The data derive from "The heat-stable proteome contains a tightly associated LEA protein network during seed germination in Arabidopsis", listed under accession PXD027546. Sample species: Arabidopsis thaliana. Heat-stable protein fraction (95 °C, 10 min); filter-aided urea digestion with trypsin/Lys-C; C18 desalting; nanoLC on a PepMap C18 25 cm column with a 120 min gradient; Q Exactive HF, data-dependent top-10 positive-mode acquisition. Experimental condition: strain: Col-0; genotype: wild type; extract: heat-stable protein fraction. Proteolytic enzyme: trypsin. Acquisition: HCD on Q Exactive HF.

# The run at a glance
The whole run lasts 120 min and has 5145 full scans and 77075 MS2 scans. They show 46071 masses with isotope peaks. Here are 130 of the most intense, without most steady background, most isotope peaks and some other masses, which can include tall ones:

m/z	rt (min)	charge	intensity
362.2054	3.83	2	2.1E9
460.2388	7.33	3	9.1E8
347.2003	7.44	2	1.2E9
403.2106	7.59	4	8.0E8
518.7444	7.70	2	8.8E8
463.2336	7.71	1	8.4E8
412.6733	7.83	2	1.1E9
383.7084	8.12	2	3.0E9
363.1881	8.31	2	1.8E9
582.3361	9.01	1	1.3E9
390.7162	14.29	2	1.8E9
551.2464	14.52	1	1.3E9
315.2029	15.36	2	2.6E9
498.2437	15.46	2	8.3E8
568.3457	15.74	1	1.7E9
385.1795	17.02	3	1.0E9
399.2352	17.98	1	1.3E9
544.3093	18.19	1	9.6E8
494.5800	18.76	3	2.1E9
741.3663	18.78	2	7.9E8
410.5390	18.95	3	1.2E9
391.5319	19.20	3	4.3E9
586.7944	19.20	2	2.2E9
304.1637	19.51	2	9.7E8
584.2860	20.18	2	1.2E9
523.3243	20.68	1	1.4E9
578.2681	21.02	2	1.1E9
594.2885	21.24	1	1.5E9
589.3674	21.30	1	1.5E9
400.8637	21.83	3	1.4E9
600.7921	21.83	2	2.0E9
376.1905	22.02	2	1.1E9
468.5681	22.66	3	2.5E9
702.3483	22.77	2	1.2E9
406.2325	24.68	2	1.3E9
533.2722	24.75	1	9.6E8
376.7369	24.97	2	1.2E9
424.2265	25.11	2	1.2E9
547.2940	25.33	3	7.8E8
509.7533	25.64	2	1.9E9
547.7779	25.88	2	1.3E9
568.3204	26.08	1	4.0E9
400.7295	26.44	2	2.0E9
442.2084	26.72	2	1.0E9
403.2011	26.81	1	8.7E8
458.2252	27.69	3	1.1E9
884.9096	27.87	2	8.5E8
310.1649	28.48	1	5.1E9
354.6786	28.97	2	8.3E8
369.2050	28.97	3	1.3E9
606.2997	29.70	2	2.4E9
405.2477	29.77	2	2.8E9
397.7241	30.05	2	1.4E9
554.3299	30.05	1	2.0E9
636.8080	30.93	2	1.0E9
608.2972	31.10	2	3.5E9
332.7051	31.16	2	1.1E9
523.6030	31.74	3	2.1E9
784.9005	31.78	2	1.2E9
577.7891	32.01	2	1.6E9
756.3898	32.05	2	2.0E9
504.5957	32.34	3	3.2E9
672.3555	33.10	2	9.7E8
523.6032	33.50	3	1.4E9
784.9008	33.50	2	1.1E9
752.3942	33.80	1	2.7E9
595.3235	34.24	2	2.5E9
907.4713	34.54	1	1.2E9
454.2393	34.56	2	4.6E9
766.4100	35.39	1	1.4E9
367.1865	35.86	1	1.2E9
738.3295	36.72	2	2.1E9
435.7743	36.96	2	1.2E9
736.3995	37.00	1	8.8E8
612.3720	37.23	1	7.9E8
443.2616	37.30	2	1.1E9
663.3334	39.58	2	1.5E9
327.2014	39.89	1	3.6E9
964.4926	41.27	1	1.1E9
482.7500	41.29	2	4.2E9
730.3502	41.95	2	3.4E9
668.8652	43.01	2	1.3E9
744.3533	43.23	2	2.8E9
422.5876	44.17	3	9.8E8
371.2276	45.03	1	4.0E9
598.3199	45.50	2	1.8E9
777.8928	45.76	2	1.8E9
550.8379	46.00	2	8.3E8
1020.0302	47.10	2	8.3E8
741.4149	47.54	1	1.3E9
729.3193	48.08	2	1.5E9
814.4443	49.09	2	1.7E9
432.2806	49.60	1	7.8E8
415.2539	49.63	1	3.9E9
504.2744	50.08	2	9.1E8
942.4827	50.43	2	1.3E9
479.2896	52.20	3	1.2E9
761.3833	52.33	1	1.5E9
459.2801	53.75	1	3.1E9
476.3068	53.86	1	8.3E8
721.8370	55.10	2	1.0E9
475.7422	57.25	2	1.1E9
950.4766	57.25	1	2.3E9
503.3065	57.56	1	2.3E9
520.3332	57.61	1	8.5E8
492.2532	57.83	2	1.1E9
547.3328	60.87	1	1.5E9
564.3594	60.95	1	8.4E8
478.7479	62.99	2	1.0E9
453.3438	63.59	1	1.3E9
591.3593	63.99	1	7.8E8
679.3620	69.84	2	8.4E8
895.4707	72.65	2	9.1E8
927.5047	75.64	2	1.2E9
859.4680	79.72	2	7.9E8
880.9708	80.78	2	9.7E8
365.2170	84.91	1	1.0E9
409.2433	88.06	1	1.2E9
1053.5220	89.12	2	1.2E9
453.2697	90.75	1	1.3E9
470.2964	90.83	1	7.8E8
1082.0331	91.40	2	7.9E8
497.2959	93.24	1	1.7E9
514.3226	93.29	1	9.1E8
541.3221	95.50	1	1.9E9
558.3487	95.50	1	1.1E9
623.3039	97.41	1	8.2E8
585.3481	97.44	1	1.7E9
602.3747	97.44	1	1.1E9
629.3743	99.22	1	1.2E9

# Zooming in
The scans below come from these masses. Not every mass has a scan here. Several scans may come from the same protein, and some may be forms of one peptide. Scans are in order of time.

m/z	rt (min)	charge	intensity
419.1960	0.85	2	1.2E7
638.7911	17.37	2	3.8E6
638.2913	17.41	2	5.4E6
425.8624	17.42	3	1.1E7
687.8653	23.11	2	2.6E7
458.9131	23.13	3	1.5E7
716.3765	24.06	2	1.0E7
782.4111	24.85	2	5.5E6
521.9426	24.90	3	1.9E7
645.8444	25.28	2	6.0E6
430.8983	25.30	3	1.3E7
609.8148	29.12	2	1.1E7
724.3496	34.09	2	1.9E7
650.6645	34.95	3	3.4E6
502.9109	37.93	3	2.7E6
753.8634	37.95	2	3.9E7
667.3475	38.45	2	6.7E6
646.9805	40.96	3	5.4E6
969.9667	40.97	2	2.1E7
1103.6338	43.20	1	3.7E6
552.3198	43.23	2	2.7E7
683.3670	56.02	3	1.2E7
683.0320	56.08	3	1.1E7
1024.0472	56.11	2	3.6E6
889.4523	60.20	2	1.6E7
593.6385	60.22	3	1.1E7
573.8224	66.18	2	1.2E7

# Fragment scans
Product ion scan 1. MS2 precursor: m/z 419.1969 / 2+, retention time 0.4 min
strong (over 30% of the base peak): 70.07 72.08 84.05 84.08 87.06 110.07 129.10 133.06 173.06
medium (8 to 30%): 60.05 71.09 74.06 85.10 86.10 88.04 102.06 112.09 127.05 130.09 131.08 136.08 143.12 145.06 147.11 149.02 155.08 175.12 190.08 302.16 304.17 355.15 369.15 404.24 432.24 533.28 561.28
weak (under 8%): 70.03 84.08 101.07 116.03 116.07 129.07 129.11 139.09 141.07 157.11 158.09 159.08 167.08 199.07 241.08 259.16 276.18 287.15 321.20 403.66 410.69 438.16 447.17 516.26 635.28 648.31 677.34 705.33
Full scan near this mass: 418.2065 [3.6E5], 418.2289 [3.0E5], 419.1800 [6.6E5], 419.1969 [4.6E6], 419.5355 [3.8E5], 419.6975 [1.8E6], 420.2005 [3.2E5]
Assigned peaks: 60.05 [immonium S], 84.05 [immonium E-H2O], 87.06 [immonium N], 101.07 [immonium Q], 102.06 [immonium E], 112.09 [immonium R-NH3], 116.03 [y1-NH3], 129.11 [a1], 133.06 [y1], 173.06 [y2-NH3], 190.08 [y2], 276.18 [a2], 287.15 [b2-NH3], 304.17 [b2], 404.24 [a3], 410.69 [precursor-NH3++], 432.24 [b3], 533.28 [a4], 561.28 [b4], 648.31 [b5], 677.34 [a6], 705.33 [b6]
Sequence: RFQESGN
Estimated probability: 95%

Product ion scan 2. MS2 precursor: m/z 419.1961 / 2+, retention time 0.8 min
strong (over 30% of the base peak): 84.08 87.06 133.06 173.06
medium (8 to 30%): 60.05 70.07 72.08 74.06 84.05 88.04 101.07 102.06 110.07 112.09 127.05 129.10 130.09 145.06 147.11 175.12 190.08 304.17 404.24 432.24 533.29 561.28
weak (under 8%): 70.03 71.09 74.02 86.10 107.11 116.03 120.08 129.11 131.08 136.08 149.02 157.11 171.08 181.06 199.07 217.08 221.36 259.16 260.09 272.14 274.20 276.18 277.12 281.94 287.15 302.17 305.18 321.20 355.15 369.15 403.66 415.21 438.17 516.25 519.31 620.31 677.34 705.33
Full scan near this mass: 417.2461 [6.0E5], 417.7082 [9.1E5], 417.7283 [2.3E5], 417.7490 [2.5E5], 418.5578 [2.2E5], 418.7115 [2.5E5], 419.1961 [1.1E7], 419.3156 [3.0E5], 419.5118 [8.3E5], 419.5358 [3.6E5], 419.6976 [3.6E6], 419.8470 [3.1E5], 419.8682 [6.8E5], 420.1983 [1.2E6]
Same precursor as scan 1 and at about the same time. Recurring here: that scan's b2, b3, b4, b6, y1 and y2.
Assigned peaks: 60.05 [immonium S], 84.05 [immonium E-H2O], 87.06 [immonium N], 101.07 [immonium Q], 102.06 [immonium E], 112.09 [immonium R-NH3], 116.03 [y1-NH3], 120.08 [immonium F], 129.11 [a1], 133.06 [y1], 173.06 [y2-NH3], 190.08 [y2], 260.09 [y3-NH3], 272.14 [b4-H2O++], 276.18 [a2], 277.12 [y3], 287.15 [b2-NH3], 304.17 [b2], 404.24 [a3], 415.21 [b3-NH3], 432.24 [b3], 533.29 [a4], 561.28 [b4], 677.34 [a6], 705.33 [b6]
Sequence: RFQESGN
Estimated probability: 95%

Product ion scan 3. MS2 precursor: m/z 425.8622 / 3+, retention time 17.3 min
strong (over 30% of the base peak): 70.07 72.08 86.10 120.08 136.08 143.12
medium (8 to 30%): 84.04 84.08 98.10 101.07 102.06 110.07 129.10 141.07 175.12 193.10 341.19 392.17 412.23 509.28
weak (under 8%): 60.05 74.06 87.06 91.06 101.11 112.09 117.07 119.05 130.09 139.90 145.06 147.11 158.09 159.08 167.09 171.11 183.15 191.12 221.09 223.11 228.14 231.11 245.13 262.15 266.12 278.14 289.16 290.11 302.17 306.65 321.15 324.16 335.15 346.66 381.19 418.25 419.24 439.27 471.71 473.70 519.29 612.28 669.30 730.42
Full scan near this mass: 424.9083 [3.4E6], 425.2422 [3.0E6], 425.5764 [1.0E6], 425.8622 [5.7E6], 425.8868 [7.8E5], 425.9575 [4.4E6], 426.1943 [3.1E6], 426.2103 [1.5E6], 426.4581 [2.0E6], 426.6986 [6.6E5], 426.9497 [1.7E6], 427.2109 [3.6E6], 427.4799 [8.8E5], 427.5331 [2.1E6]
Assigned peaks: 60.05 [immonium S], 84.04 [immonium E-H2O], 86.10 [immonium L/I], 87.06 [immonium N], 102.06 [immonium E], 110.07 [immonium H], 112.09 [immonium R-NH3], 117.07 [internal SG-CO], 136.08 [immonium Y], 143.12 [a2], 145.06 [internal SG], 158.09 [y1-NH3], 171.11 [b2], 175.12 [y1], 193.10 [internal GY-CO], 221.09 [internal GY], 278.14 [y4++], 289.16 [y2], 306.65 [y5++], 335.15 [y6++], 471.71 [y9++], 612.28 [y5], 669.30 [y6]
Sequence: LGYSGEGGHENR
Estimated probability: 99%

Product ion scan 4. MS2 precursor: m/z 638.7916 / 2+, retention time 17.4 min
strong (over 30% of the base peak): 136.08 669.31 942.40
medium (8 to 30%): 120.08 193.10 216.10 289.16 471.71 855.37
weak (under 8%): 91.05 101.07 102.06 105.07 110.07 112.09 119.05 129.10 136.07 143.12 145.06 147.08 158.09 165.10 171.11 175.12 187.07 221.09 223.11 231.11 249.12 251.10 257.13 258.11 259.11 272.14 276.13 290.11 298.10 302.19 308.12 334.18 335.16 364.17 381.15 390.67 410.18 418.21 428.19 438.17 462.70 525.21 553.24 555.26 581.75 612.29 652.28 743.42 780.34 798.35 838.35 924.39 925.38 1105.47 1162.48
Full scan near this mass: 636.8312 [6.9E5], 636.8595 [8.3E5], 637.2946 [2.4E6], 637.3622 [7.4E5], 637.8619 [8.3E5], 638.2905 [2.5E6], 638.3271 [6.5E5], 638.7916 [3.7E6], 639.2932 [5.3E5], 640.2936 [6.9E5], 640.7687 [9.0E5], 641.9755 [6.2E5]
Assigned peaks: 102.06 [immonium E], 110.07 [immonium H], 112.09 [immonium R-NH3], 136.08 [immonium Y], 143.12 [a2], 145.06 [internal SG], 158.09 [y1-NH3], 171.11 [b2], 175.12 [y1], 187.07 [internal GE], 193.10 [internal GY-CO], 221.09 [internal GY], 223.11 [internal YS-CO], 251.10 [internal YS], 272.14 [y2-NH3], 289.16 [y2], 290.11 [internal GYS-H2O], 308.12 [internal GYS], 334.18 [b3], 335.16 [y6++], 381.15 [internal HEN], 390.67 [y7-H2O++], 418.21 [y3], 428.19 [y8++], 438.17 [internal GHEN], 462.70 [y9-H2O++], 471.71 [y9++], 553.24 [y10++], 555.26 [y4], 581.75 [y11++], 612.29 [y5], 652.28 [y6-NH3], 669.31 [y6], 780.34 [y7-H2O], 798.35 [y7], 838.35 [y8-NH3], 855.37 [y8], 924.39 [y9-H2O], 925.38 [y9-NH3], 942.40 [y9], 1105.47 [y10], 1162.48 [y11]
Sequence: LGYSGEGGHENR at M+1
Estimated probability: 99%

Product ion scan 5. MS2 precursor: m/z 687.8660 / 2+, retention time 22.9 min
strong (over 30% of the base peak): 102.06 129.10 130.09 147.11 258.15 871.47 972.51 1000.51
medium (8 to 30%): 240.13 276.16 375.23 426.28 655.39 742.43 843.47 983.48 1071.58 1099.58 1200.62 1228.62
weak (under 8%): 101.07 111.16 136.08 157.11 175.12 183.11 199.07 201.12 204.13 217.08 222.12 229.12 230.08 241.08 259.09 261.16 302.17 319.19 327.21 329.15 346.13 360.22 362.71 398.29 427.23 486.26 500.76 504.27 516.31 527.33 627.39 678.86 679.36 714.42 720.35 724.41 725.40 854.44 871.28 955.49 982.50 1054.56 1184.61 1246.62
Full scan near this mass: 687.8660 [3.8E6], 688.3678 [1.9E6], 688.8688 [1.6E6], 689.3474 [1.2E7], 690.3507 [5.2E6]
Assigned peaks: 101.07 [immonium Q], 102.06 [immonium E], 129.10 [y1-H2O], 130.09 [y1-NH3], 147.11 [y1], 183.11 [internal VT-H2O], 199.07 [internal SE-H2O], 201.12 [internal VT], 217.08 [internal SE], 229.12 [internal EV], 241.08 [internal EE-H2O], 258.15 [y2-H2O], 259.09 [internal EE], 276.16 [y2], 319.19 [b6-H2O++], 327.21 [b3], 346.13 [internal SEE], 362.71 [b7-H2O++], 375.23 [y3], 398.29 [a4], 426.28 [b4], 427.23 [b8-H2O++], 486.26 [y4-H2O], 500.76 [b9++], 504.27 [y4], 527.33 [b5], 627.39 [a6], 655.39 [b6], 678.86 [precursor-H2O++], 679.36 [precursor-NH3++], 714.42 [a7], 720.35 [y6], 724.41 [b7-H2O], 725.40 [b7-NH3], 742.43 [b7], 843.47 [a8], 854.44 [b8-NH3], 871.47 [b8], 972.51 [a9], 982.50 [b9-H2O], 983.48 [b9-NH3], 1000.51 [b9], 1071.58 [a10], 1099.58 [b10], 1200.62 [y11-H2O], 1228.62 [b11]
Sequence: RGIVTQSEEVEK
Estimated probability: 99%

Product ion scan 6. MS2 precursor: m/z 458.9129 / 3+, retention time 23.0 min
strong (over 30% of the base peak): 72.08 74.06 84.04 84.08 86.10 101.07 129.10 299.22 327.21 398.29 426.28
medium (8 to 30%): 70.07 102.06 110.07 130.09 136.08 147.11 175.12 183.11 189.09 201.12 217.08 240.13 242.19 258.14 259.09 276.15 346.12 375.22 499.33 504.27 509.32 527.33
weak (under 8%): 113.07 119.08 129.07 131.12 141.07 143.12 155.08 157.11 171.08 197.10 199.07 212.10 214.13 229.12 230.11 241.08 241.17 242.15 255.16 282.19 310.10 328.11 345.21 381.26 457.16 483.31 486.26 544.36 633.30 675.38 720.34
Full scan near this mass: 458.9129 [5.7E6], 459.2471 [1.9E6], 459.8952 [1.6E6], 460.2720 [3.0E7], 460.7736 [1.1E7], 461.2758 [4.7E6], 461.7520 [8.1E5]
The same neutral mass as scan 5, at another charge and at about the same time. Shared peaks include scan 5's b3, b4, b5, y1, y2, y3, y4 and y6.
Assigned peaks: 72.08 [immonium V], 74.06 [y1++], 84.04 [immonium E-H2O], 84.08 [immonium K-NH3], 86.10 [immonium L/I], 101.07 [immonium Q], 102.06 [immonium E], 129.10 [y1-H2O], 130.09 [y1-NH3], 147.11 [y1], 183.11 [internal VT-H2O], 189.09 [internal SE-CO], 197.10 [b2-NH3], 199.07 [internal SE-H2O], 201.12 [internal VT], 212.10 [internal TQ-H2O], 214.13 [b2], 217.08 [internal SE], 229.12 [internal EV], 230.11 [internal TQ], 241.08 [internal EE-H2O], 255.16 [b5-H2O++], 258.14 [y2-H2O], 259.09 [internal EE], 276.15 [y2], 299.22 [a3], 327.21 [b3], 328.11 [internal SEE-H2O], 346.12 [internal SEE], 375.22 [y3], 398.29 [a4], 426.28 [b4], 486.26 [y4-H2O], 499.33 [a5], 504.27 [y4], 509.32 [b5-H2O], 527.33 [b5], 633.30 [y5], 720.34 [y6]
Sequence: RGIVTQSEEVEK
Estimated probability: 99%

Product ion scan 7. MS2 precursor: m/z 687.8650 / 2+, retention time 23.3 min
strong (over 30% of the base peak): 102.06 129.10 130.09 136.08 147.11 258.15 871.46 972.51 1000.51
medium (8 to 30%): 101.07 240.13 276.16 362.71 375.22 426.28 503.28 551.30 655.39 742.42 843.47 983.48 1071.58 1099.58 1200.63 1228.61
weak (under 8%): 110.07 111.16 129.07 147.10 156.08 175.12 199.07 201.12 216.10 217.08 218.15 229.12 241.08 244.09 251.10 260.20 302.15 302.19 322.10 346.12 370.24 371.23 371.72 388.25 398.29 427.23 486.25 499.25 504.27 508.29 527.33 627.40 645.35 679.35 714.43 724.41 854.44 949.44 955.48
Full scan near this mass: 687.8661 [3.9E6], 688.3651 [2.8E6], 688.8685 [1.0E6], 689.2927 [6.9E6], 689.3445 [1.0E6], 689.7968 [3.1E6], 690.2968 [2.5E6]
The same neutral mass as scan 6, at another charge and at about the same time. Recurring here: that scan's b4, b5, y1, y2, y3 and y4.
Assigned peaks: 101.07 [immonium Q], 102.06 [immonium E], 129.10 [y1-H2O], 130.09 [y1-NH3], 147.11 [y1], 199.07 [internal SE-H2O], 201.12 [internal VT], 216.10 [internal QS], 217.08 [internal SE], 229.12 [internal EV], 258.15 [y2-H2O], 276.16 [y2], 346.12 [internal SEE], 362.71 [b7-H2O++], 371.23 [internal GIVT], 371.72 [b7++], 375.22 [y3], 398.29 [a4], 426.28 [b4], 427.23 [b8-H2O++], 486.25 [y4-H2O], 504.27 [y4], 527.33 [b5], 627.40 [a6], 655.39 [b6], 679.35 [precursor-NH3++], 714.43 [a7], 724.41 [b7-H2O], 742.42 [b7], 843.47 [a8], 854.44 [b8-NH3], 871.46 [b8], 949.44 [y8], 972.51 [a9], 983.48 [b9-NH3], 1000.51 [b9], 1071.58 [a10], 1099.58 [b10], 1200.63 [y11-H2O], 1228.61 [b11]
Sequence: RGIVTQSEEVEK
Estimated probability: 99%

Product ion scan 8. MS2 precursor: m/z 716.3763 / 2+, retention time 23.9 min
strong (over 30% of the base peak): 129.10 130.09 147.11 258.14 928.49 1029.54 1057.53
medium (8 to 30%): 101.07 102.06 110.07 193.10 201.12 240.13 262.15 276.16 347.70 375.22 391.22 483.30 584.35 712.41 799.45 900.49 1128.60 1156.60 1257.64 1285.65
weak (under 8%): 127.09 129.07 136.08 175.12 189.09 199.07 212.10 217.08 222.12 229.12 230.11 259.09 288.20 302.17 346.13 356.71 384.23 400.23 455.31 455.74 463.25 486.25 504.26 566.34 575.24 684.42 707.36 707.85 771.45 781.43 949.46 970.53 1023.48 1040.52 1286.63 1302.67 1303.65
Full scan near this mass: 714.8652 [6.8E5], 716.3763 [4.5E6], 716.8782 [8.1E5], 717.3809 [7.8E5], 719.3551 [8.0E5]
Compared with scan 5, the neutral mass is about 57.02 Da heavier. Recurring here: that scan's y1, y2, y3 and y4. Shifted by that mass: scan 5's b3 to 384.23, b4 to 483.30, b5 to 584.35, b6 to 712.41, b7 to 799.45.
Assigned peaks: 101.07 [immonium Q], 102.06 [immonium E], 129.10 [y1-H2O], 130.09 [y1-NH3], 147.11 [y1], 189.09 [internal SE-CO], 199.07 [internal SE-H2O], 201.12 [internal VT], 212.10 [internal TQ-H2O], 217.08 [internal SE], 229.12 [internal EV], 230.11 [internal TQ], 258.14 [y2-H2O], 259.09 [internal EE], 276.16 [y2], 346.13 [internal SEE], 347.70 [b6-H2O++], 356.71 [b6++], 375.22 [y3], 384.23 [b3], 391.22 [b7-H2O++], 400.23 [b7++], 455.31 [a4], 455.74 [b8-H2O++], 483.30 [b4], 486.25 [y4-H2O], 504.26 [y4], 566.34 [b5-H2O], 584.35 [b5], 684.42 [a6], 712.41 [b6], 771.45 [a7], 781.43 [b7-H2O], 799.45 [b7], 900.49 [a8], 928.49 [b8], 1029.54 [a9], 1057.53 [b9], 1128.60 [a10], 1156.60 [b10], 1257.64 [a11], 1285.65 [b11]
Sequence: (cam)-RGIVTQSEEVEK
Estimated probability: 50%
Competing matches: anything else (prob. 50%)

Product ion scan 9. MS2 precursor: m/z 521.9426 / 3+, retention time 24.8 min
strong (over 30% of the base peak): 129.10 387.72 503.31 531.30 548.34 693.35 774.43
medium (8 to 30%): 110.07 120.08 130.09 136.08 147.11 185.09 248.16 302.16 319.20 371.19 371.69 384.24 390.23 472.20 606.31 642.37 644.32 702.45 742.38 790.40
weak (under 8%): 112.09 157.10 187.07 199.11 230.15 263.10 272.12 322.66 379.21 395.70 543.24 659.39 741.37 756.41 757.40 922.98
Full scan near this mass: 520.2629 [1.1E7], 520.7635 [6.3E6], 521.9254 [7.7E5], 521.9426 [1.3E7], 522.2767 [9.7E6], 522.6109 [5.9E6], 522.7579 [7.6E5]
Assigned peaks: 112.09 [immonium R-NH3], 120.08 [immonium F], 129.10 [y1-H2O], 130.09 [y1-NH3], 147.11 [y1], 157.10 [internal PS-CO], 185.09 [internal PS], 230.15 [y2-H2O], 248.16 [y2], 272.12 [internal PSS], 319.20 [y3], 379.21 [b7-NH3++], 384.24 [b4], 387.72 [b7++], 390.23 [y4], 395.70 [y8++], 503.31 [a5], 531.30 [b5], 543.24 [internal PSSEAA], 606.31 [y6], 642.37 [b6-NH3], 659.39 [b6], 693.35 [y7], 756.41 [b7-H2O], 757.40 [b7-NH3], 774.43 [b7], 790.40 [y8]
Sequence: RLGGFKDPSSEAATK
Estimated probability: 99%

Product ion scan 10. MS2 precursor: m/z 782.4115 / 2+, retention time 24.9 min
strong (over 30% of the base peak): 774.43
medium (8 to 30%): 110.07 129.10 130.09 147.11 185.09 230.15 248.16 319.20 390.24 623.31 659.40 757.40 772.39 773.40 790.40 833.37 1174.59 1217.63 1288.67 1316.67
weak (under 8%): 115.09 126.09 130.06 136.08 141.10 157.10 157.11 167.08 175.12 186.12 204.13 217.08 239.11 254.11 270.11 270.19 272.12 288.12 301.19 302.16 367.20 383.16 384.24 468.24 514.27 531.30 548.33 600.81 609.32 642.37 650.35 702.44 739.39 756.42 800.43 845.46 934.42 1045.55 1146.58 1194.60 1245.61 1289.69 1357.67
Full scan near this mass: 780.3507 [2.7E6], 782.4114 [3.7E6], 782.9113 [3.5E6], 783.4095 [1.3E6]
The same neutral mass as scan 9, at another charge and at about the same time. Shared peaks include that scan's b5, b6, b7, y1, y2, y3, y4 and y8.
Assigned peaks: 129.10 [y1-H2O], 130.09 [y1-NH3], 147.11 [y1], 157.10 [internal PS-CO], 167.08 [internal PS-H2O], 185.09 [internal PS], 217.08 [internal SE], 230.15 [y2-H2O], 248.16 [y2], 254.11 [internal PSS-H2O], 270.11 [internal SEA-H2O], 270.19 [b2], 272.12 [internal PSS], 288.12 [internal SEA], 301.19 [y3-H2O], 319.20 [y3], 384.24 [b4], 390.24 [y4], 531.30 [b5], 623.31 [b12++], 642.37 [b6-NH3], 659.40 [b6], 756.42 [b7-H2O], 757.40 [b7-NH3], 772.39 [y8-H2O], 773.40 [precursor-H2O++], 774.43 [b7], 790.40 [y8], 1045.55 [b10], 1174.59 [b11], 1217.63 [a12], 1245.61 [b12], 1288.67 [a13], 1316.67 [b13]
Sequence: RLGGFKDPSSEAATK
Estimated probability: 99%

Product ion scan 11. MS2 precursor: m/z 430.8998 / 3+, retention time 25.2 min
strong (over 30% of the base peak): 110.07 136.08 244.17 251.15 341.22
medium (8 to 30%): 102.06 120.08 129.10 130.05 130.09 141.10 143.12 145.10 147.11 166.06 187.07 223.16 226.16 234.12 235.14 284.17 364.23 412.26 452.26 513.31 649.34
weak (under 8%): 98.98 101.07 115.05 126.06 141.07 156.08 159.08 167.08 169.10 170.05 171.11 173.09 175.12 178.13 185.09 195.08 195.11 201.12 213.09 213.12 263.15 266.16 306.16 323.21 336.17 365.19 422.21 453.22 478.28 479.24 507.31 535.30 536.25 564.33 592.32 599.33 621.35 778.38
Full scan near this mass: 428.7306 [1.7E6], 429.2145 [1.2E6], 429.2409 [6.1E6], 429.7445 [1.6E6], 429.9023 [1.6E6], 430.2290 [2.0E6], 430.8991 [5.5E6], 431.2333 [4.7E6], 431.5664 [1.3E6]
Assigned peaks: 102.06 [immonium E], 110.07 [immonium H], 115.05 [internal GG], 129.10 [y1-H2O], 130.09 [y1-NH3], 141.10 [internal AP-CO], 145.10 [internal TA-CO], 147.11 [y1], 159.08 [internal GE-CO], 169.10 [internal AP], 171.11 [y3++], 173.09 [internal TA], 187.07 [internal GE], 195.11 [internal PP], 223.16 [a2], 226.16 [y2-H2O], 244.17 [y2], 251.15 [b2], 323.21 [y3-H2O], 341.22 [y3], 364.23 [b3], 365.19 [internal HLGG], 412.26 [y4], 478.28 [b5], 507.31 [a6], 513.31 [y5], 535.30 [b6], 592.32 [b7], 621.35 [a8], 649.34 [b8], 778.38 [b9]
Sequence: LHLGGGGGETAPPK
Estimated probability: 99%

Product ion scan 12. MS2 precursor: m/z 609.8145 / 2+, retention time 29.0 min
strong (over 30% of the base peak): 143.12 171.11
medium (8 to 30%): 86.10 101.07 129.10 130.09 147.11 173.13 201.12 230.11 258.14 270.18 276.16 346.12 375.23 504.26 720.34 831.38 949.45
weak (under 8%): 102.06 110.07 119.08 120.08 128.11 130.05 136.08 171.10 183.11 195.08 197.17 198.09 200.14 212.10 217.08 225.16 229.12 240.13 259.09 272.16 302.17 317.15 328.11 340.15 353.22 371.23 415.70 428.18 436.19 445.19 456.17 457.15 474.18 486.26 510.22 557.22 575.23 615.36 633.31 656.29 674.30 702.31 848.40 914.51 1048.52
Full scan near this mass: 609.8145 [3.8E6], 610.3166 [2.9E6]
Relative to scan 7, the neutral mass is about 156.10 Da lighter. The peaks in common include scan 7's y1, y2, y3, y4 and y8. Shifted by that mass: scan 7's b4 to 270.18 (b3 here), b5 to 371.23 (b4 here).
Assigned peaks: 86.10 [immonium L/I], 101.07 [immonium Q], 102.06 [immonium E], 129.10 [y1-H2O], 130.09 [y1-NH3], 143.12 [a2], 147.11 [y1], 171.11 [b2], 173.13 [internal VT-CO], 183.11 [internal VT-H2O], 201.12 [internal VT], 212.10 [internal TQ-H2O], 217.08 [internal SE], 229.12 [internal EV], 230.11 [internal TQ], 258.14 [y2-H2O], 259.09 [internal EE], 270.18 [b3], 276.16 [y2], 317.15 [internal TQS], 328.11 [internal SEE-H2O], 346.12 [internal SEE], 353.22 [b4-H2O], 371.23 [b4], 375.23 [y3], 415.70 [y7-H2O++], 445.19 [internal SEEV], 474.18 [internal QSEE], 486.26 [y4-H2O], 504.26 [y4], 633.31 [y5], 720.34 [y6], 831.38 [y7-NH3], 848.40 [y7], 949.45 [y8], 1048.52 [y9]
Sequence: GIVTQSEEVEK
Estimated probability: 99%

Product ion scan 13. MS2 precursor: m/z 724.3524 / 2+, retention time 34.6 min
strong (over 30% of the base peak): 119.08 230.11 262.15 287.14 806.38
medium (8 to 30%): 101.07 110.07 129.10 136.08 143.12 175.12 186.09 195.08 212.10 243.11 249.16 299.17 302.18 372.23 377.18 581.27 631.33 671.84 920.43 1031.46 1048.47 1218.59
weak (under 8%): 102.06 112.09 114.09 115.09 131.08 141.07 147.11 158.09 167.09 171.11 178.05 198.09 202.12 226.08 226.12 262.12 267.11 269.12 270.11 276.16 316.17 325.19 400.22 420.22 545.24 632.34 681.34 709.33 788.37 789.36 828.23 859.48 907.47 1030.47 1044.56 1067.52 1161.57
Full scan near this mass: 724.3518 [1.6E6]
Assigned peaks: 101.07 [immonium Q], 112.09 [immonium R-NH3], 143.12 [internal GI-CO], 158.09 [y1-NH3], 171.11 [internal GI], 175.12 [y1], 186.09 [internal QG], 202.12 [a2], 212.10 [b2-H2O], 226.12 [internal PQ], 230.11 [b2], 243.11 [internal QN], 262.15 [y2], 269.12 [b3-H2O], 270.11 [b3-NH3], 287.14 [b3], 299.17 [internal QGI], 372.23 [a4], 377.18 [y3], 400.22 [b4], 545.24 [internal PQGFD], 581.27 [y5], 709.33 [y6], 788.37 [y7-H2O], 789.36 [y7-NH3], 806.38 [y7], 920.43 [y8], 1030.47 [y9-H2O], 1031.46 [y9-NH3], 1048.47 [y9], 1161.57 [y10], 1218.59 [y11]
Sequence: TQGIQNPQGFDSR
Estimated probability: 99%

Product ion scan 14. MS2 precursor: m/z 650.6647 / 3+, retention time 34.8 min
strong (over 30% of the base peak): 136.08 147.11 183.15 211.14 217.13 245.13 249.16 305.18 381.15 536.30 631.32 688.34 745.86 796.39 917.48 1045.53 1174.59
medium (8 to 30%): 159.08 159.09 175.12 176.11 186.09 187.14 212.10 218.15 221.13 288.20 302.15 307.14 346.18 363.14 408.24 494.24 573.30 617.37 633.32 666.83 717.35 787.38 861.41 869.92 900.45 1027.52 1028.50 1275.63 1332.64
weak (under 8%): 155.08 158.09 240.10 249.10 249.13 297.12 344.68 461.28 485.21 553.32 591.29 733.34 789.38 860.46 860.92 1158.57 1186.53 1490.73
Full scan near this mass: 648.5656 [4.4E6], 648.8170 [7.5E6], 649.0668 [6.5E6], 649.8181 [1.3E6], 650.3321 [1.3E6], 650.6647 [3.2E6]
Assigned peaks: 147.11 [y1], 158.09 [internal QG-CO], 159.08 [internal TG], 183.15 [a2], 186.09 [internal QG], 211.14 [b2], 217.13 [internal PF-CO], 218.15 [y2], 245.13 [internal PF], 305.18 [y3], 346.18 [internal PFT], 461.28 [y5], 617.37 [y6], 666.83 [y13++], 717.35 [y14++], 745.86 [y15++], 787.38 [y16-H2O++], 796.39 [y16++], 860.46 [y8], 860.92 [y17-H2O++], 861.41 [y17-NH3++], 869.92 [y17++], 900.45 [y9-NH3], 917.48 [y9], 1027.52 [y10-H2O], 1028.50 [y10-NH3], 1045.53 [y10], 1174.59 [y11], 1275.63 [y12], 1332.64 [y13], 1490.73 [y15]
Sequence: LPFTGTGTEQGQDRGVSAK at M+1
Estimated probability: 99%

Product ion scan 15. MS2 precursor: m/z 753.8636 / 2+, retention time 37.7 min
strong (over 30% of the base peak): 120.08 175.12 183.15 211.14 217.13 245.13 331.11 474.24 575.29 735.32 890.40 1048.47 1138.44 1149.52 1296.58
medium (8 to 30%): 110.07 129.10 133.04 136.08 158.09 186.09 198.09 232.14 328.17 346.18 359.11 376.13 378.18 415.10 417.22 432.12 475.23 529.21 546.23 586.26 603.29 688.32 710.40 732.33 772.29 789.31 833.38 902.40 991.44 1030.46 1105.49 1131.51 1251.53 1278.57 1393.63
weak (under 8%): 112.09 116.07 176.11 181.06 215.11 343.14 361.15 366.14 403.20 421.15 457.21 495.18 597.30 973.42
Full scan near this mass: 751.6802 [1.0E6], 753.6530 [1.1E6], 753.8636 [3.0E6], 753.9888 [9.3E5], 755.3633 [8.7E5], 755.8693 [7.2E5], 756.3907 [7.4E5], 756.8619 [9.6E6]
Assigned peaks: 112.09 [immonium R-NH3], 120.08 [immonium F], 158.09 [y1-NH3], 175.12 [y1], 183.15 [a2], 186.09 [internal QG], 211.14 [b2], 217.13 [internal PF-CO], 245.13 [internal PF], 328.17 [internal PFT-H2O], 346.18 [internal PFT], 403.20 [internal PFTG], 457.21 [y4-H2O], 586.26 [y5-NH3], 603.29 [y5], 688.32 [y13-H2O++], 732.33 [y6], 833.38 [y7], 890.40 [y8], 991.44 [y9], 1030.46 [y10-H2O], 1048.47 [y10], 1131.51 [y11-H2O], 1149.52 [y11], 1278.57 [y12-H2O], 1296.58 [y12], 1393.63 [y13]
Sequence: LPFTGTGTEQGQDR
Estimated probability: 99%

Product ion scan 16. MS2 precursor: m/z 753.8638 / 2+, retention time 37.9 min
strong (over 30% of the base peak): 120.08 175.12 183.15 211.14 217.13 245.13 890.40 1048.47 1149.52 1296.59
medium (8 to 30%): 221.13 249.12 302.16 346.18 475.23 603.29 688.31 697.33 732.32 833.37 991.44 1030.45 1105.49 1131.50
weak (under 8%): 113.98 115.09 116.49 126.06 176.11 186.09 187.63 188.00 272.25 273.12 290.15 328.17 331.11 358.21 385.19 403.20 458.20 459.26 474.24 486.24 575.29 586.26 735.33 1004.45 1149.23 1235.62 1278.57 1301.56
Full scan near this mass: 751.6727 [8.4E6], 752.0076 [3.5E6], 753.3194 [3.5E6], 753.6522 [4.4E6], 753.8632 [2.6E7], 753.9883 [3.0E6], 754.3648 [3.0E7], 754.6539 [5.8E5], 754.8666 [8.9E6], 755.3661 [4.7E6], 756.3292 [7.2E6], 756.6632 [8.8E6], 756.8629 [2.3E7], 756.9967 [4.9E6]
The same precursor as scan 15 and at about the same time. Shared peaks include scan 15's y5, y6, y7, y8, y9, y10, y11 and y12.
Assigned peaks: 120.08 [immonium F], 175.12 [y1], 183.15 [a2], 186.09 [internal QG], 211.14 [b2], 217.13 [internal PF-CO], 221.13 [internal FT-CO], 245.13 [internal PF], 249.12 [internal FT], 273.12 [y2-NH3], 290.15 [y2], 328.17 [internal PFT-H2O], 346.18 [internal PFT], 358.21 [b3], 403.20 [internal PFTG], 458.20 [y4-NH3], 459.26 [b4], 475.23 [y4], 586.26 [y5-NH3], 603.29 [y5], 688.31 [y13-H2O++], 697.33 [y13++], 732.32 [y6], 833.37 [y7], 890.40 [y8], 991.44 [y9], 1030.45 [y10-H2O], 1048.47 [y10], 1131.50 [y11-H2O], 1149.52 [y11], 1278.57 [y12-H2O], 1296.59 [y12]
Sequence: LPFTGTGTEQGQDR
Estimated probability: 99%

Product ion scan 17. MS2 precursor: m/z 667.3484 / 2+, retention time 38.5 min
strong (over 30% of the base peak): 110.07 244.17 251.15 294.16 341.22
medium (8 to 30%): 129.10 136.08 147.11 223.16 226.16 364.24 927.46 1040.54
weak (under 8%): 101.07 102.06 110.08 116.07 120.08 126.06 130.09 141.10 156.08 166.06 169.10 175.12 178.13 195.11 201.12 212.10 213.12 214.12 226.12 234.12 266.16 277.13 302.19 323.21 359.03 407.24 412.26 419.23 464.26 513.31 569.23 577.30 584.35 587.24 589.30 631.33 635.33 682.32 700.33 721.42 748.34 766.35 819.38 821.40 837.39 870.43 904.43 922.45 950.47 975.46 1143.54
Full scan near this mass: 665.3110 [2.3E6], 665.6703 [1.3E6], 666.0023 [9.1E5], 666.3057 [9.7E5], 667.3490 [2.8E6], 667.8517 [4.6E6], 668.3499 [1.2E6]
Compared with scan 11, this peptide measures about 43.00 Da heavier. Recurring here: scan 11's y1, y2, y3, y4 and y5. Moved by the same mass: scan 11's b2 to 294.16, b3 to 407.24, b7 to 635.33, b9 to 821.40.
Assigned peaks: 102.06 [immonium E], 110.07 [immonium H], 129.10 [a1], 130.09 [y1-NH3], 141.10 [internal AP-CO], 147.11 [y1], 169.10 [internal AP], 195.11 [internal PP], 223.16 [internal HL-CO], 226.16 [y2-H2O], 244.17 [y2], 251.15 [internal HL], 266.16 [a2], 294.16 [b2], 323.21 [y3-H2O], 341.22 [y3], 407.24 [b3], 412.26 [y4], 464.26 [b4], 513.31 [y5], 589.30 [y13++], 635.33 [b7], 821.40 [b9], 870.43 [y10], 904.43 [b10-H2O], 922.45 [b10], 927.46 [y11], 975.46 [b11-H2O], 1040.54 [y12]
Sequence: (carb)-LHLGGGGGETAPPK
Estimated probability: 85%
Competing matches: anything else (prob. 15%)

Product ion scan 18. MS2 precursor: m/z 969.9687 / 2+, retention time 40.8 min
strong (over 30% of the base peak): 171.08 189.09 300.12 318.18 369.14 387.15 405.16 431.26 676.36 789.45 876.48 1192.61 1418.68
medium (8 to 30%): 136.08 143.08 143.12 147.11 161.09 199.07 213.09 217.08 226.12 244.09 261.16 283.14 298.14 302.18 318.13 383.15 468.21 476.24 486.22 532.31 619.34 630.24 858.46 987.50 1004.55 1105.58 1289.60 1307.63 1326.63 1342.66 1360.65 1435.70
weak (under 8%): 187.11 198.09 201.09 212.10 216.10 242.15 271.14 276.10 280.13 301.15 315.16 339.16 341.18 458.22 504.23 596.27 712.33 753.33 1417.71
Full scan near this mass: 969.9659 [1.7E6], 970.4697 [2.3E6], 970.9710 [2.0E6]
Assigned peaks: 147.11 [y1], 161.09 [a2], 171.08 [b2-H2O], 187.11 [internal SV], 189.09 [b2], 198.09 [internal QS-H2O], 199.07 [internal ES-H2O], 216.10 [internal QS], 217.08 [internal ES], 244.09 [internal QD], 261.16 [y2], 300.12 [b3-H2O], 301.15 [y3-NH3], 318.13 [b3], 318.18 [y3], 387.15 [b4-H2O], 405.16 [b4], 431.26 [y4], 476.24 [a5], 486.22 [b5-H2O], 504.23 [b5], 532.31 [y5], 619.34 [y6], 676.36 [y7], 789.45 [y8], 858.46 [y9-H2O], 876.48 [y9], 987.50 [y10-NH3], 1004.55 [y10], 1105.58 [y11], 1192.61 [y12], 1307.63 [y13], 1417.71 [y14-H2O], 1418.68 [y14-NH3], 1435.70 [y14]
Sequence: STESVQDSTQSLGSTIGNK
Estimated probability: 99%

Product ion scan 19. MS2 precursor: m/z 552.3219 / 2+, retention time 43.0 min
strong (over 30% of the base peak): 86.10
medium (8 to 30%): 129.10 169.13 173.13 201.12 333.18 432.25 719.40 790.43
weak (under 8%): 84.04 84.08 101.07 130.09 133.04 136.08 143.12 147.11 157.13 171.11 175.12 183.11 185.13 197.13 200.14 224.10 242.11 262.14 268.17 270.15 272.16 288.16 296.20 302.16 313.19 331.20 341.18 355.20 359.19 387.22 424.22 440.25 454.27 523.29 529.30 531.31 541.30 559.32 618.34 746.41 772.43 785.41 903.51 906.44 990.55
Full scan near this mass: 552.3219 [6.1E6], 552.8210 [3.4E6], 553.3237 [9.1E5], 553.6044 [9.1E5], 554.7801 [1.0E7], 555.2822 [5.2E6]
Assigned peaks: 84.08 [immonium K-NH3], 86.10 [immonium L/I], 129.10 [y1-H2O], 130.09 [y1-NH3], 143.12 [internal VA-CO], 147.11 [y1], 157.13 [internal LA-CO], 171.11 [internal VA], 173.13 [a2], 183.11 [b2-H2O], 185.13 [internal LA], 201.12 [b2], 262.14 [y2], 270.15 [internal TSV-H2O], 272.16 [internal SLA], 288.16 [internal TSV], 296.20 [b3-H2O], 333.18 [y3], 387.22 [internal TSVV], 432.25 [y4], 531.31 [y5], 618.34 [y6], 719.40 [y7], 772.43 [y8-H2O], 790.43 [y8], 903.51 [y9], 990.55 [y10]
Sequence: ISLATSVVADK
Estimated probability: 99%

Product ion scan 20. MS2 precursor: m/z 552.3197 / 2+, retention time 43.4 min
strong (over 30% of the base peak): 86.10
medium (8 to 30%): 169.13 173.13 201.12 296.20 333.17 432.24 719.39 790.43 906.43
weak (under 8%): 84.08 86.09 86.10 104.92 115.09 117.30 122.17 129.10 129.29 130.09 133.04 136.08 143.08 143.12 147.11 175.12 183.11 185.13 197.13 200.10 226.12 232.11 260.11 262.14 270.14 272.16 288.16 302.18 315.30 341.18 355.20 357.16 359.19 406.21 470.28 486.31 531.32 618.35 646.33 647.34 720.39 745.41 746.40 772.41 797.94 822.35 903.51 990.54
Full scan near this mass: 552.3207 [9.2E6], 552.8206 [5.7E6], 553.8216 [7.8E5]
Same precursor as scan 19 and at about the same time. The peaks in common include that scan's y3, y4, y5, y6, y7, y8, y9 and y10.
Assigned peaks: 84.08 [immonium K-NH3], 86.10 [immonium L/I], 129.10 [y1-H2O], 130.09 [y1-NH3], 147.11 [y1], 173.13 [a2], 183.11 [b2-H2O], 185.13 [internal LA], 201.12 [b2], 262.14 [y2], 270.14 [internal TSV-H2O], 272.16 [internal SLA], 288.16 [internal TSV], 296.20 [b3-H2O], 333.17 [y3], 359.19 [internal ATSV], 432.24 [y4], 531.32 [y5], 618.35 [y6], 719.39 [y7], 772.41 [y8-H2O], 790.43 [y8], 903.51 [y9], 990.54 [y10]
Sequence: ISLATSVVADK
Estimated probability: 99%

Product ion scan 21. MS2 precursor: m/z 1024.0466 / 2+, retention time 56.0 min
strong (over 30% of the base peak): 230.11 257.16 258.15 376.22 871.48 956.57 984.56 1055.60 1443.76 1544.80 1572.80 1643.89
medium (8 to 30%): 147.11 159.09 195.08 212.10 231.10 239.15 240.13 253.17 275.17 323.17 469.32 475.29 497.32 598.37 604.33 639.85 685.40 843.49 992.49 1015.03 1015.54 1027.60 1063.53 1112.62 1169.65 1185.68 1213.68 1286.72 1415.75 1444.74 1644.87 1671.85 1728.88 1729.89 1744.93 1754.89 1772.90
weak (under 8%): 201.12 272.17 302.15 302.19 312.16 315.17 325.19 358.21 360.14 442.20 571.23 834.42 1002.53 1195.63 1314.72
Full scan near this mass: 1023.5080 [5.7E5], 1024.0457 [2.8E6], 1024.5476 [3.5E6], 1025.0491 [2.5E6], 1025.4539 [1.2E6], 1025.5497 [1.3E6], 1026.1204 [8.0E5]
Assigned peaks: 147.11 [y1], 159.09 [immonium W], 201.12 [internal VT], 212.10 [internal TQ-H2O], 230.11 [internal TQ], 231.10 [internal TE], 253.17 [b2-NH3], 257.16 [y2-H2O], 258.15 [y2-NH3], 275.17 [y2], 358.21 [y3-H2O], 360.14 [internal TEE], 376.22 [y3], 469.32 [a5], 475.29 [y4], 497.32 [b5], 598.37 [b6], 604.33 [y5], 685.40 [b7], 834.42 [y7], 843.49 [a8], 871.48 [b8], 956.57 [a9], 984.56 [b9], 992.49 [y9], 1015.03 [precursor-H2O++], 1015.54 [precursor-NH3++], 1027.60 [a10], 1055.60 [b10], 1063.53 [y10], 1112.62 [b11], 1185.68 [a12], 1213.68 [b12], 1286.72 [a13], 1314.72 [b13], 1443.76 [b14], 1544.80 [a15], 1572.80 [b15], 1744.93 [a17], 1754.89 [b17-H2O], 1772.90 [b17]
Sequence: LRGAVTSWIAGTTEEVTQK
Estimated probability: 99%

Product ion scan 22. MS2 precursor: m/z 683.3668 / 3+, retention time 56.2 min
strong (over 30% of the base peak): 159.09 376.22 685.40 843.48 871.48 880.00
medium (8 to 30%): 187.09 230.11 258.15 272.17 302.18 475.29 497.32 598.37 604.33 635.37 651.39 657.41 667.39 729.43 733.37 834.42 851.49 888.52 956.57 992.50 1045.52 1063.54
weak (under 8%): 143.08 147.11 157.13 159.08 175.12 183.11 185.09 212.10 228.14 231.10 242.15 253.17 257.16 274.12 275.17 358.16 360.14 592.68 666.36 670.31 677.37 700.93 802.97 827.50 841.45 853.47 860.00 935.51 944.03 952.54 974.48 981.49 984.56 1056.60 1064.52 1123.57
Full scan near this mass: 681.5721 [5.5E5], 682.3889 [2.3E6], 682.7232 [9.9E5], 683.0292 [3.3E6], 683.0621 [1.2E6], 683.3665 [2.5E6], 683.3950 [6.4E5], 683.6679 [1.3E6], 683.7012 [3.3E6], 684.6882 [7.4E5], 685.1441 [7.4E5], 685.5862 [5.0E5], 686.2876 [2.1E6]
Assigned peaks: 147.11 [y1], 159.08 [internal GT], 159.09 [immonium W], 212.10 [internal TQ-H2O], 228.14 [internal GAV], 230.11 [internal TQ], 231.10 [internal TE], 242.15 [internal IAG], 253.17 [b2-NH3], 257.16 [y2-H2O], 258.15 [y2-NH3], 274.12 [internal SW], 275.17 [y2], 358.16 [internal EEV], 360.14 [internal TEE], 376.22 [y3], 475.29 [y4], 497.32 [b5], 598.37 [b6], 604.33 [y5], 657.41 [a7], 667.39 [b7-H2O], 685.40 [b7], 733.37 [y6], 834.42 [y7], 843.48 [a8], 853.47 [b8-H2O], 871.48 [b8], 956.57 [a9], 974.48 [y9-H2O], 984.56 [b9], 992.50 [y9], 1045.52 [y10-H2O], 1063.54 [y10]
Sequence: LRGAVTSWIAGTTEEVTQK at M+1
Estimated probability: 99%

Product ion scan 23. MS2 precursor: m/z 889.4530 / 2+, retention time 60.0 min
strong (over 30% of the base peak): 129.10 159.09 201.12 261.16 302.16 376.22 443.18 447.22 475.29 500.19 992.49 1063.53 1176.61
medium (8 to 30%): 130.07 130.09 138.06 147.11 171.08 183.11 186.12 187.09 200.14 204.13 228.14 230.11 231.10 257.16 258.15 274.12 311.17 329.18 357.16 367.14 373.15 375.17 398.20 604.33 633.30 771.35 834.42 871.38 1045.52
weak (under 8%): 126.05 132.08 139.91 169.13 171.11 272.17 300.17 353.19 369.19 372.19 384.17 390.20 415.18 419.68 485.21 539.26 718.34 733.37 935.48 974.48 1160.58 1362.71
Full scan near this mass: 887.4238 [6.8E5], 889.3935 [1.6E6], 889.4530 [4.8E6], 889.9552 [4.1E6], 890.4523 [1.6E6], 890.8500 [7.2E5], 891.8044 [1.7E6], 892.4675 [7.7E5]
Compared with scan 21, the neutral mass is about 269.19 Da lighter. Shared peaks include that scan's y1, y3, y4, y5, y7, y9 and y10. Moved by the same mass: that scan's b5 to 228.14 (b3 here), b6 to 329.18 (b4 here), b13 to 1045.52 (b11 here).
Assigned peaks: 129.10 [y1-H2O], 130.09 [y1-NH3], 147.11 [y1], 159.09 [immonium W], 171.11 [internal AV], 183.11 [internal VT-H2O], 200.14 [a3], 201.12 [internal VT], 228.14 [b3], 230.11 [internal TQ], 231.10 [internal TE], 257.16 [y2-H2O], 258.15 [y2-NH3], 272.17 [internal WI-CO], 274.12 [internal SW], 300.17 [internal WI], 311.17 [b4-H2O], 329.18 [b4], 357.16 [internal TSW-H2O], 375.17 [internal TSW], 376.22 [y3], 398.20 [b5-H2O], 475.29 [y4], 604.33 [y5], 733.37 [y6], 834.42 [y7], 935.48 [y8], 974.48 [y9-H2O], 992.49 [y9], 1045.52 [b11], 1063.53 [y10], 1176.61 [y11], 1362.71 [y12]
Sequence: GAVTSWIAGTTEEVTQK
Estimated probability: 99%

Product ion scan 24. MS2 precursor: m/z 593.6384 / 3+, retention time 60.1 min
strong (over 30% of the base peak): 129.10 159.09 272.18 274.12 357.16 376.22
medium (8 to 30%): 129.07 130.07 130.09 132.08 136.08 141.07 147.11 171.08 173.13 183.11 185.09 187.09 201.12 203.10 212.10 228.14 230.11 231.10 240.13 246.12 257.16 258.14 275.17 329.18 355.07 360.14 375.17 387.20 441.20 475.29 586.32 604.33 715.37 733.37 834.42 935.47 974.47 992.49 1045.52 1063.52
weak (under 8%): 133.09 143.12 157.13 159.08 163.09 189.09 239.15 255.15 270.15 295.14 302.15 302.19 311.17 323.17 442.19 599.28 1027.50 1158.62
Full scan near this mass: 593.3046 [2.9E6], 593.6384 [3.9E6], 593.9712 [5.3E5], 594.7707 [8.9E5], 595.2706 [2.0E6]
Assigned peaks: 129.07 [b2], 129.10 [y1-H2O], 130.09 [y1-NH3], 141.07 [internal GT-H2O], 147.11 [y1], 159.08 [internal GT], 159.09 [immonium W], 171.08 [internal TS-H2O], 173.13 [internal VT-CO], 183.11 [internal VT-H2O], 185.09 [internal TT-H2O], 189.09 [internal TS], 201.12 [internal VT], 203.10 [internal TT], 212.10 [internal TQ-H2O], 228.14 [b3], 230.11 [internal TQ], 231.10 [internal TE], 246.12 [internal SW-CO], 257.16 [y2-H2O], 258.14 [y2-NH3], 274.12 [internal SW], 275.17 [y2], 311.17 [b4-H2O], 329.18 [b4], 357.16 [internal TSW-H2O], 360.14 [internal TEE], 375.17 [internal TSW], 376.22 [y3], 387.20 [internal SWI], 475.29 [y4], 586.32 [y5-H2O], 604.33 [y5], 715.37 [b7], 733.37 [y6], 834.42 [y7], 935.47 [y8], 974.47 [y9-H2O], 992.49 [y9], 1045.52 [b11], 1063.52 [y10], 1158.62 [y11-H2O]
Sequence: GAVTSWIAGTTEEVTQK at M+1
Estimated probability: 99%

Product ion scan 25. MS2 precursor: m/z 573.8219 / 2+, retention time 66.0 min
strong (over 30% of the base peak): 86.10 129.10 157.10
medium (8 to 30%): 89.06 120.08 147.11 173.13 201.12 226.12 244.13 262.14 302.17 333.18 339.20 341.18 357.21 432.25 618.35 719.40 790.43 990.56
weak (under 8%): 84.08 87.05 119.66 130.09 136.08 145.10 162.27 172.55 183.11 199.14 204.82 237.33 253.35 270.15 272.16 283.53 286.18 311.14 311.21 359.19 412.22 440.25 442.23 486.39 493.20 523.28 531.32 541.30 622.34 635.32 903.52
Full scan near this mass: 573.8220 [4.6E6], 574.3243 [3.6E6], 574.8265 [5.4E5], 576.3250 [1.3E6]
Compared with scan 19, this peptide measures about 43.00 Da heavier. Shared peaks include scan 19's y3, y4, y5, y6, y7, y8, y9 and y10. Moved by the same mass: that scan's b2 to 244.13.
Assigned peaks: 84.08 [immonium K-NH3], 86.10 [immonium L/I], 129.10 [a1], 130.09 [y1-NH3], 147.11 [y1], 157.10 [b1], 173.13 [internal SL-CO], 183.11 [internal SL-H2O], 199.14 [internal VV], 201.12 [internal SL], 226.12 [b2-H2O], 244.13 [b2], 262.14 [y2], 272.16 [internal SLA], 286.18 [internal LAT], 333.18 [y3], 339.20 [b3-H2O], 357.21 [b3], 359.19 [internal ATSV], 432.25 [y4], 531.32 [y5], 618.35 [y6], 719.40 [y7], 790.43 [y8], 903.52 [y9], 990.56 [y10]
Sequence: (carb)-ISLATSVVADK
Estimated probability: 90%

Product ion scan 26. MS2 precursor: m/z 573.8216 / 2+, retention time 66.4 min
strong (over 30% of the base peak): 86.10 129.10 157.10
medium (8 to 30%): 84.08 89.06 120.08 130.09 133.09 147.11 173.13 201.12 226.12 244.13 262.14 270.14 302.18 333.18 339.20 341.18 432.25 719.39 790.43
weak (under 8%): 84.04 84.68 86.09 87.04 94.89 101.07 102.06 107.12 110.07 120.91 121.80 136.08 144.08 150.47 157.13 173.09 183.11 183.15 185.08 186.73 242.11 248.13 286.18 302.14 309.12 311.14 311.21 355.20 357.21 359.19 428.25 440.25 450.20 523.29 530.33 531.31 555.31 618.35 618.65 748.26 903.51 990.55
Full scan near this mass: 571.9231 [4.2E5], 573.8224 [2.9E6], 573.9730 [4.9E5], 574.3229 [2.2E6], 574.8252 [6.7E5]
Same precursor as scan 25 and at about the same time. Shared peaks include scan 25's y3, y4, y5, y6, y7, y8, y9 and y10.
Assigned peaks: 84.08 [immonium K-NH3], 86.10 [immonium L/I], 129.10 [a1], 130.09 [y1-NH3], 147.11 [y1], 157.10 [b1], 173.09 [internal AT], 173.13 [internal SL-CO], 183.11 [internal SL-H2O], 201.12 [internal SL], 226.12 [b2-H2O], 244.13 [b2], 262.14 [y2], 286.18 [internal LAT], 333.18 [y3], 339.20 [b3-H2O], 357.21 [b3], 359.19 [internal ATSV], 428.25 [b4], 432.25 [y4], 531.31 [y5], 618.35 [y6], 719.39 [y7], 790.43 [y8], 903.51 [y9], 990.55 [y10]
Sequence: (carb)-ISLATSVVADK
Estimated probability: 90%

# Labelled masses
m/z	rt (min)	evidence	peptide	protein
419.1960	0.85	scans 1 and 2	RFQESGN	M7J2.50
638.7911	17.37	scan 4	LGYSGEGGHENR at M+1	M7J2.50
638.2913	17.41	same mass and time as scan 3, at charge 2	LGYSGEGGHENR	M7J2.50
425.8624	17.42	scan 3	LGYSGEGGHENR	M7J2.50
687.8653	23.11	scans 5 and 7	RGIVTQSEEVEK	M7J2.50
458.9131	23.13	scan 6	RGIVTQSEEVEK	M7J2.50
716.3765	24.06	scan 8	(cam)-RGIVTQSEEVEK (uncertain)	M7J2.50, if the peptide is right
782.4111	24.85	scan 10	RLGGFKDPSSEAATK	M7J2.50
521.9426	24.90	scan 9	RLGGFKDPSSEAATK	M7J2.50
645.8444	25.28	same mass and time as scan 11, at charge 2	LHLGGGGGETAPPK	M7J2.50
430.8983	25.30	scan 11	LHLGGGGGETAPPK	M7J2.50
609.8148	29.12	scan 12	GIVTQSEEVEK	M7J2.50
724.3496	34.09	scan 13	TQGIQNPQGFDSR	M7J2.50
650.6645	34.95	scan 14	LPFTGTGTEQGQDRGVSAK at M+1	M7J2.50
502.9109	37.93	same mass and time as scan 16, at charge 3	LPFTGTGTEQGQDR	M7J2.50
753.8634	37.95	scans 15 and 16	LPFTGTGTEQGQDR	M7J2.50
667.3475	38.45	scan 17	(carb)-LHLGGGGGETAPPK	M7J2.50
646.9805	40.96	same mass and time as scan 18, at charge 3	STESVQDSTQSLGSTIGNK	M7J2.50
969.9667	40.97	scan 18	STESVQDSTQSLGSTIGNK	M7J2.50
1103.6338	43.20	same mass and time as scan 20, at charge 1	ISLATSVVADK	M7J2.50
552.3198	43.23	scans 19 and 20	ISLATSVVADK	M7J2.50
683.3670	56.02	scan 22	LRGAVTSWIAGTTEEVTQK at M+1	M7J2.50
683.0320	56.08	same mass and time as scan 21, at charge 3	LRGAVTSWIAGTTEEVTQK	M7J2.50
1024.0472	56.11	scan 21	LRGAVTSWIAGTTEEVTQK	M7J2.50
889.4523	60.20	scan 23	GAVTSWIAGTTEEVTQK	M7J2.50
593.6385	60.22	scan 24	GAVTSWIAGTTEEVTQK at M+1	M7J2.50
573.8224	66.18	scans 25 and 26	(carb)-ISLATSVVADK	M7J2.50

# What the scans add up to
- Scans 1, 2, 3, 4, 5, 6, 7, 9, 10, 11, 12, 13, 14, 15, 16, 17, 18, 19, 20, 21, 22, 23, 24, 25 and 26: 13 peptides of Uncharacterized protein M7J2.50 (M7J2.50, O65604). These scans cover residues 359-371, 391-401, 413-424, 463-481, 505-545, 562-599 and 621-627 of its 627 residues. Scan 8 may belong here too.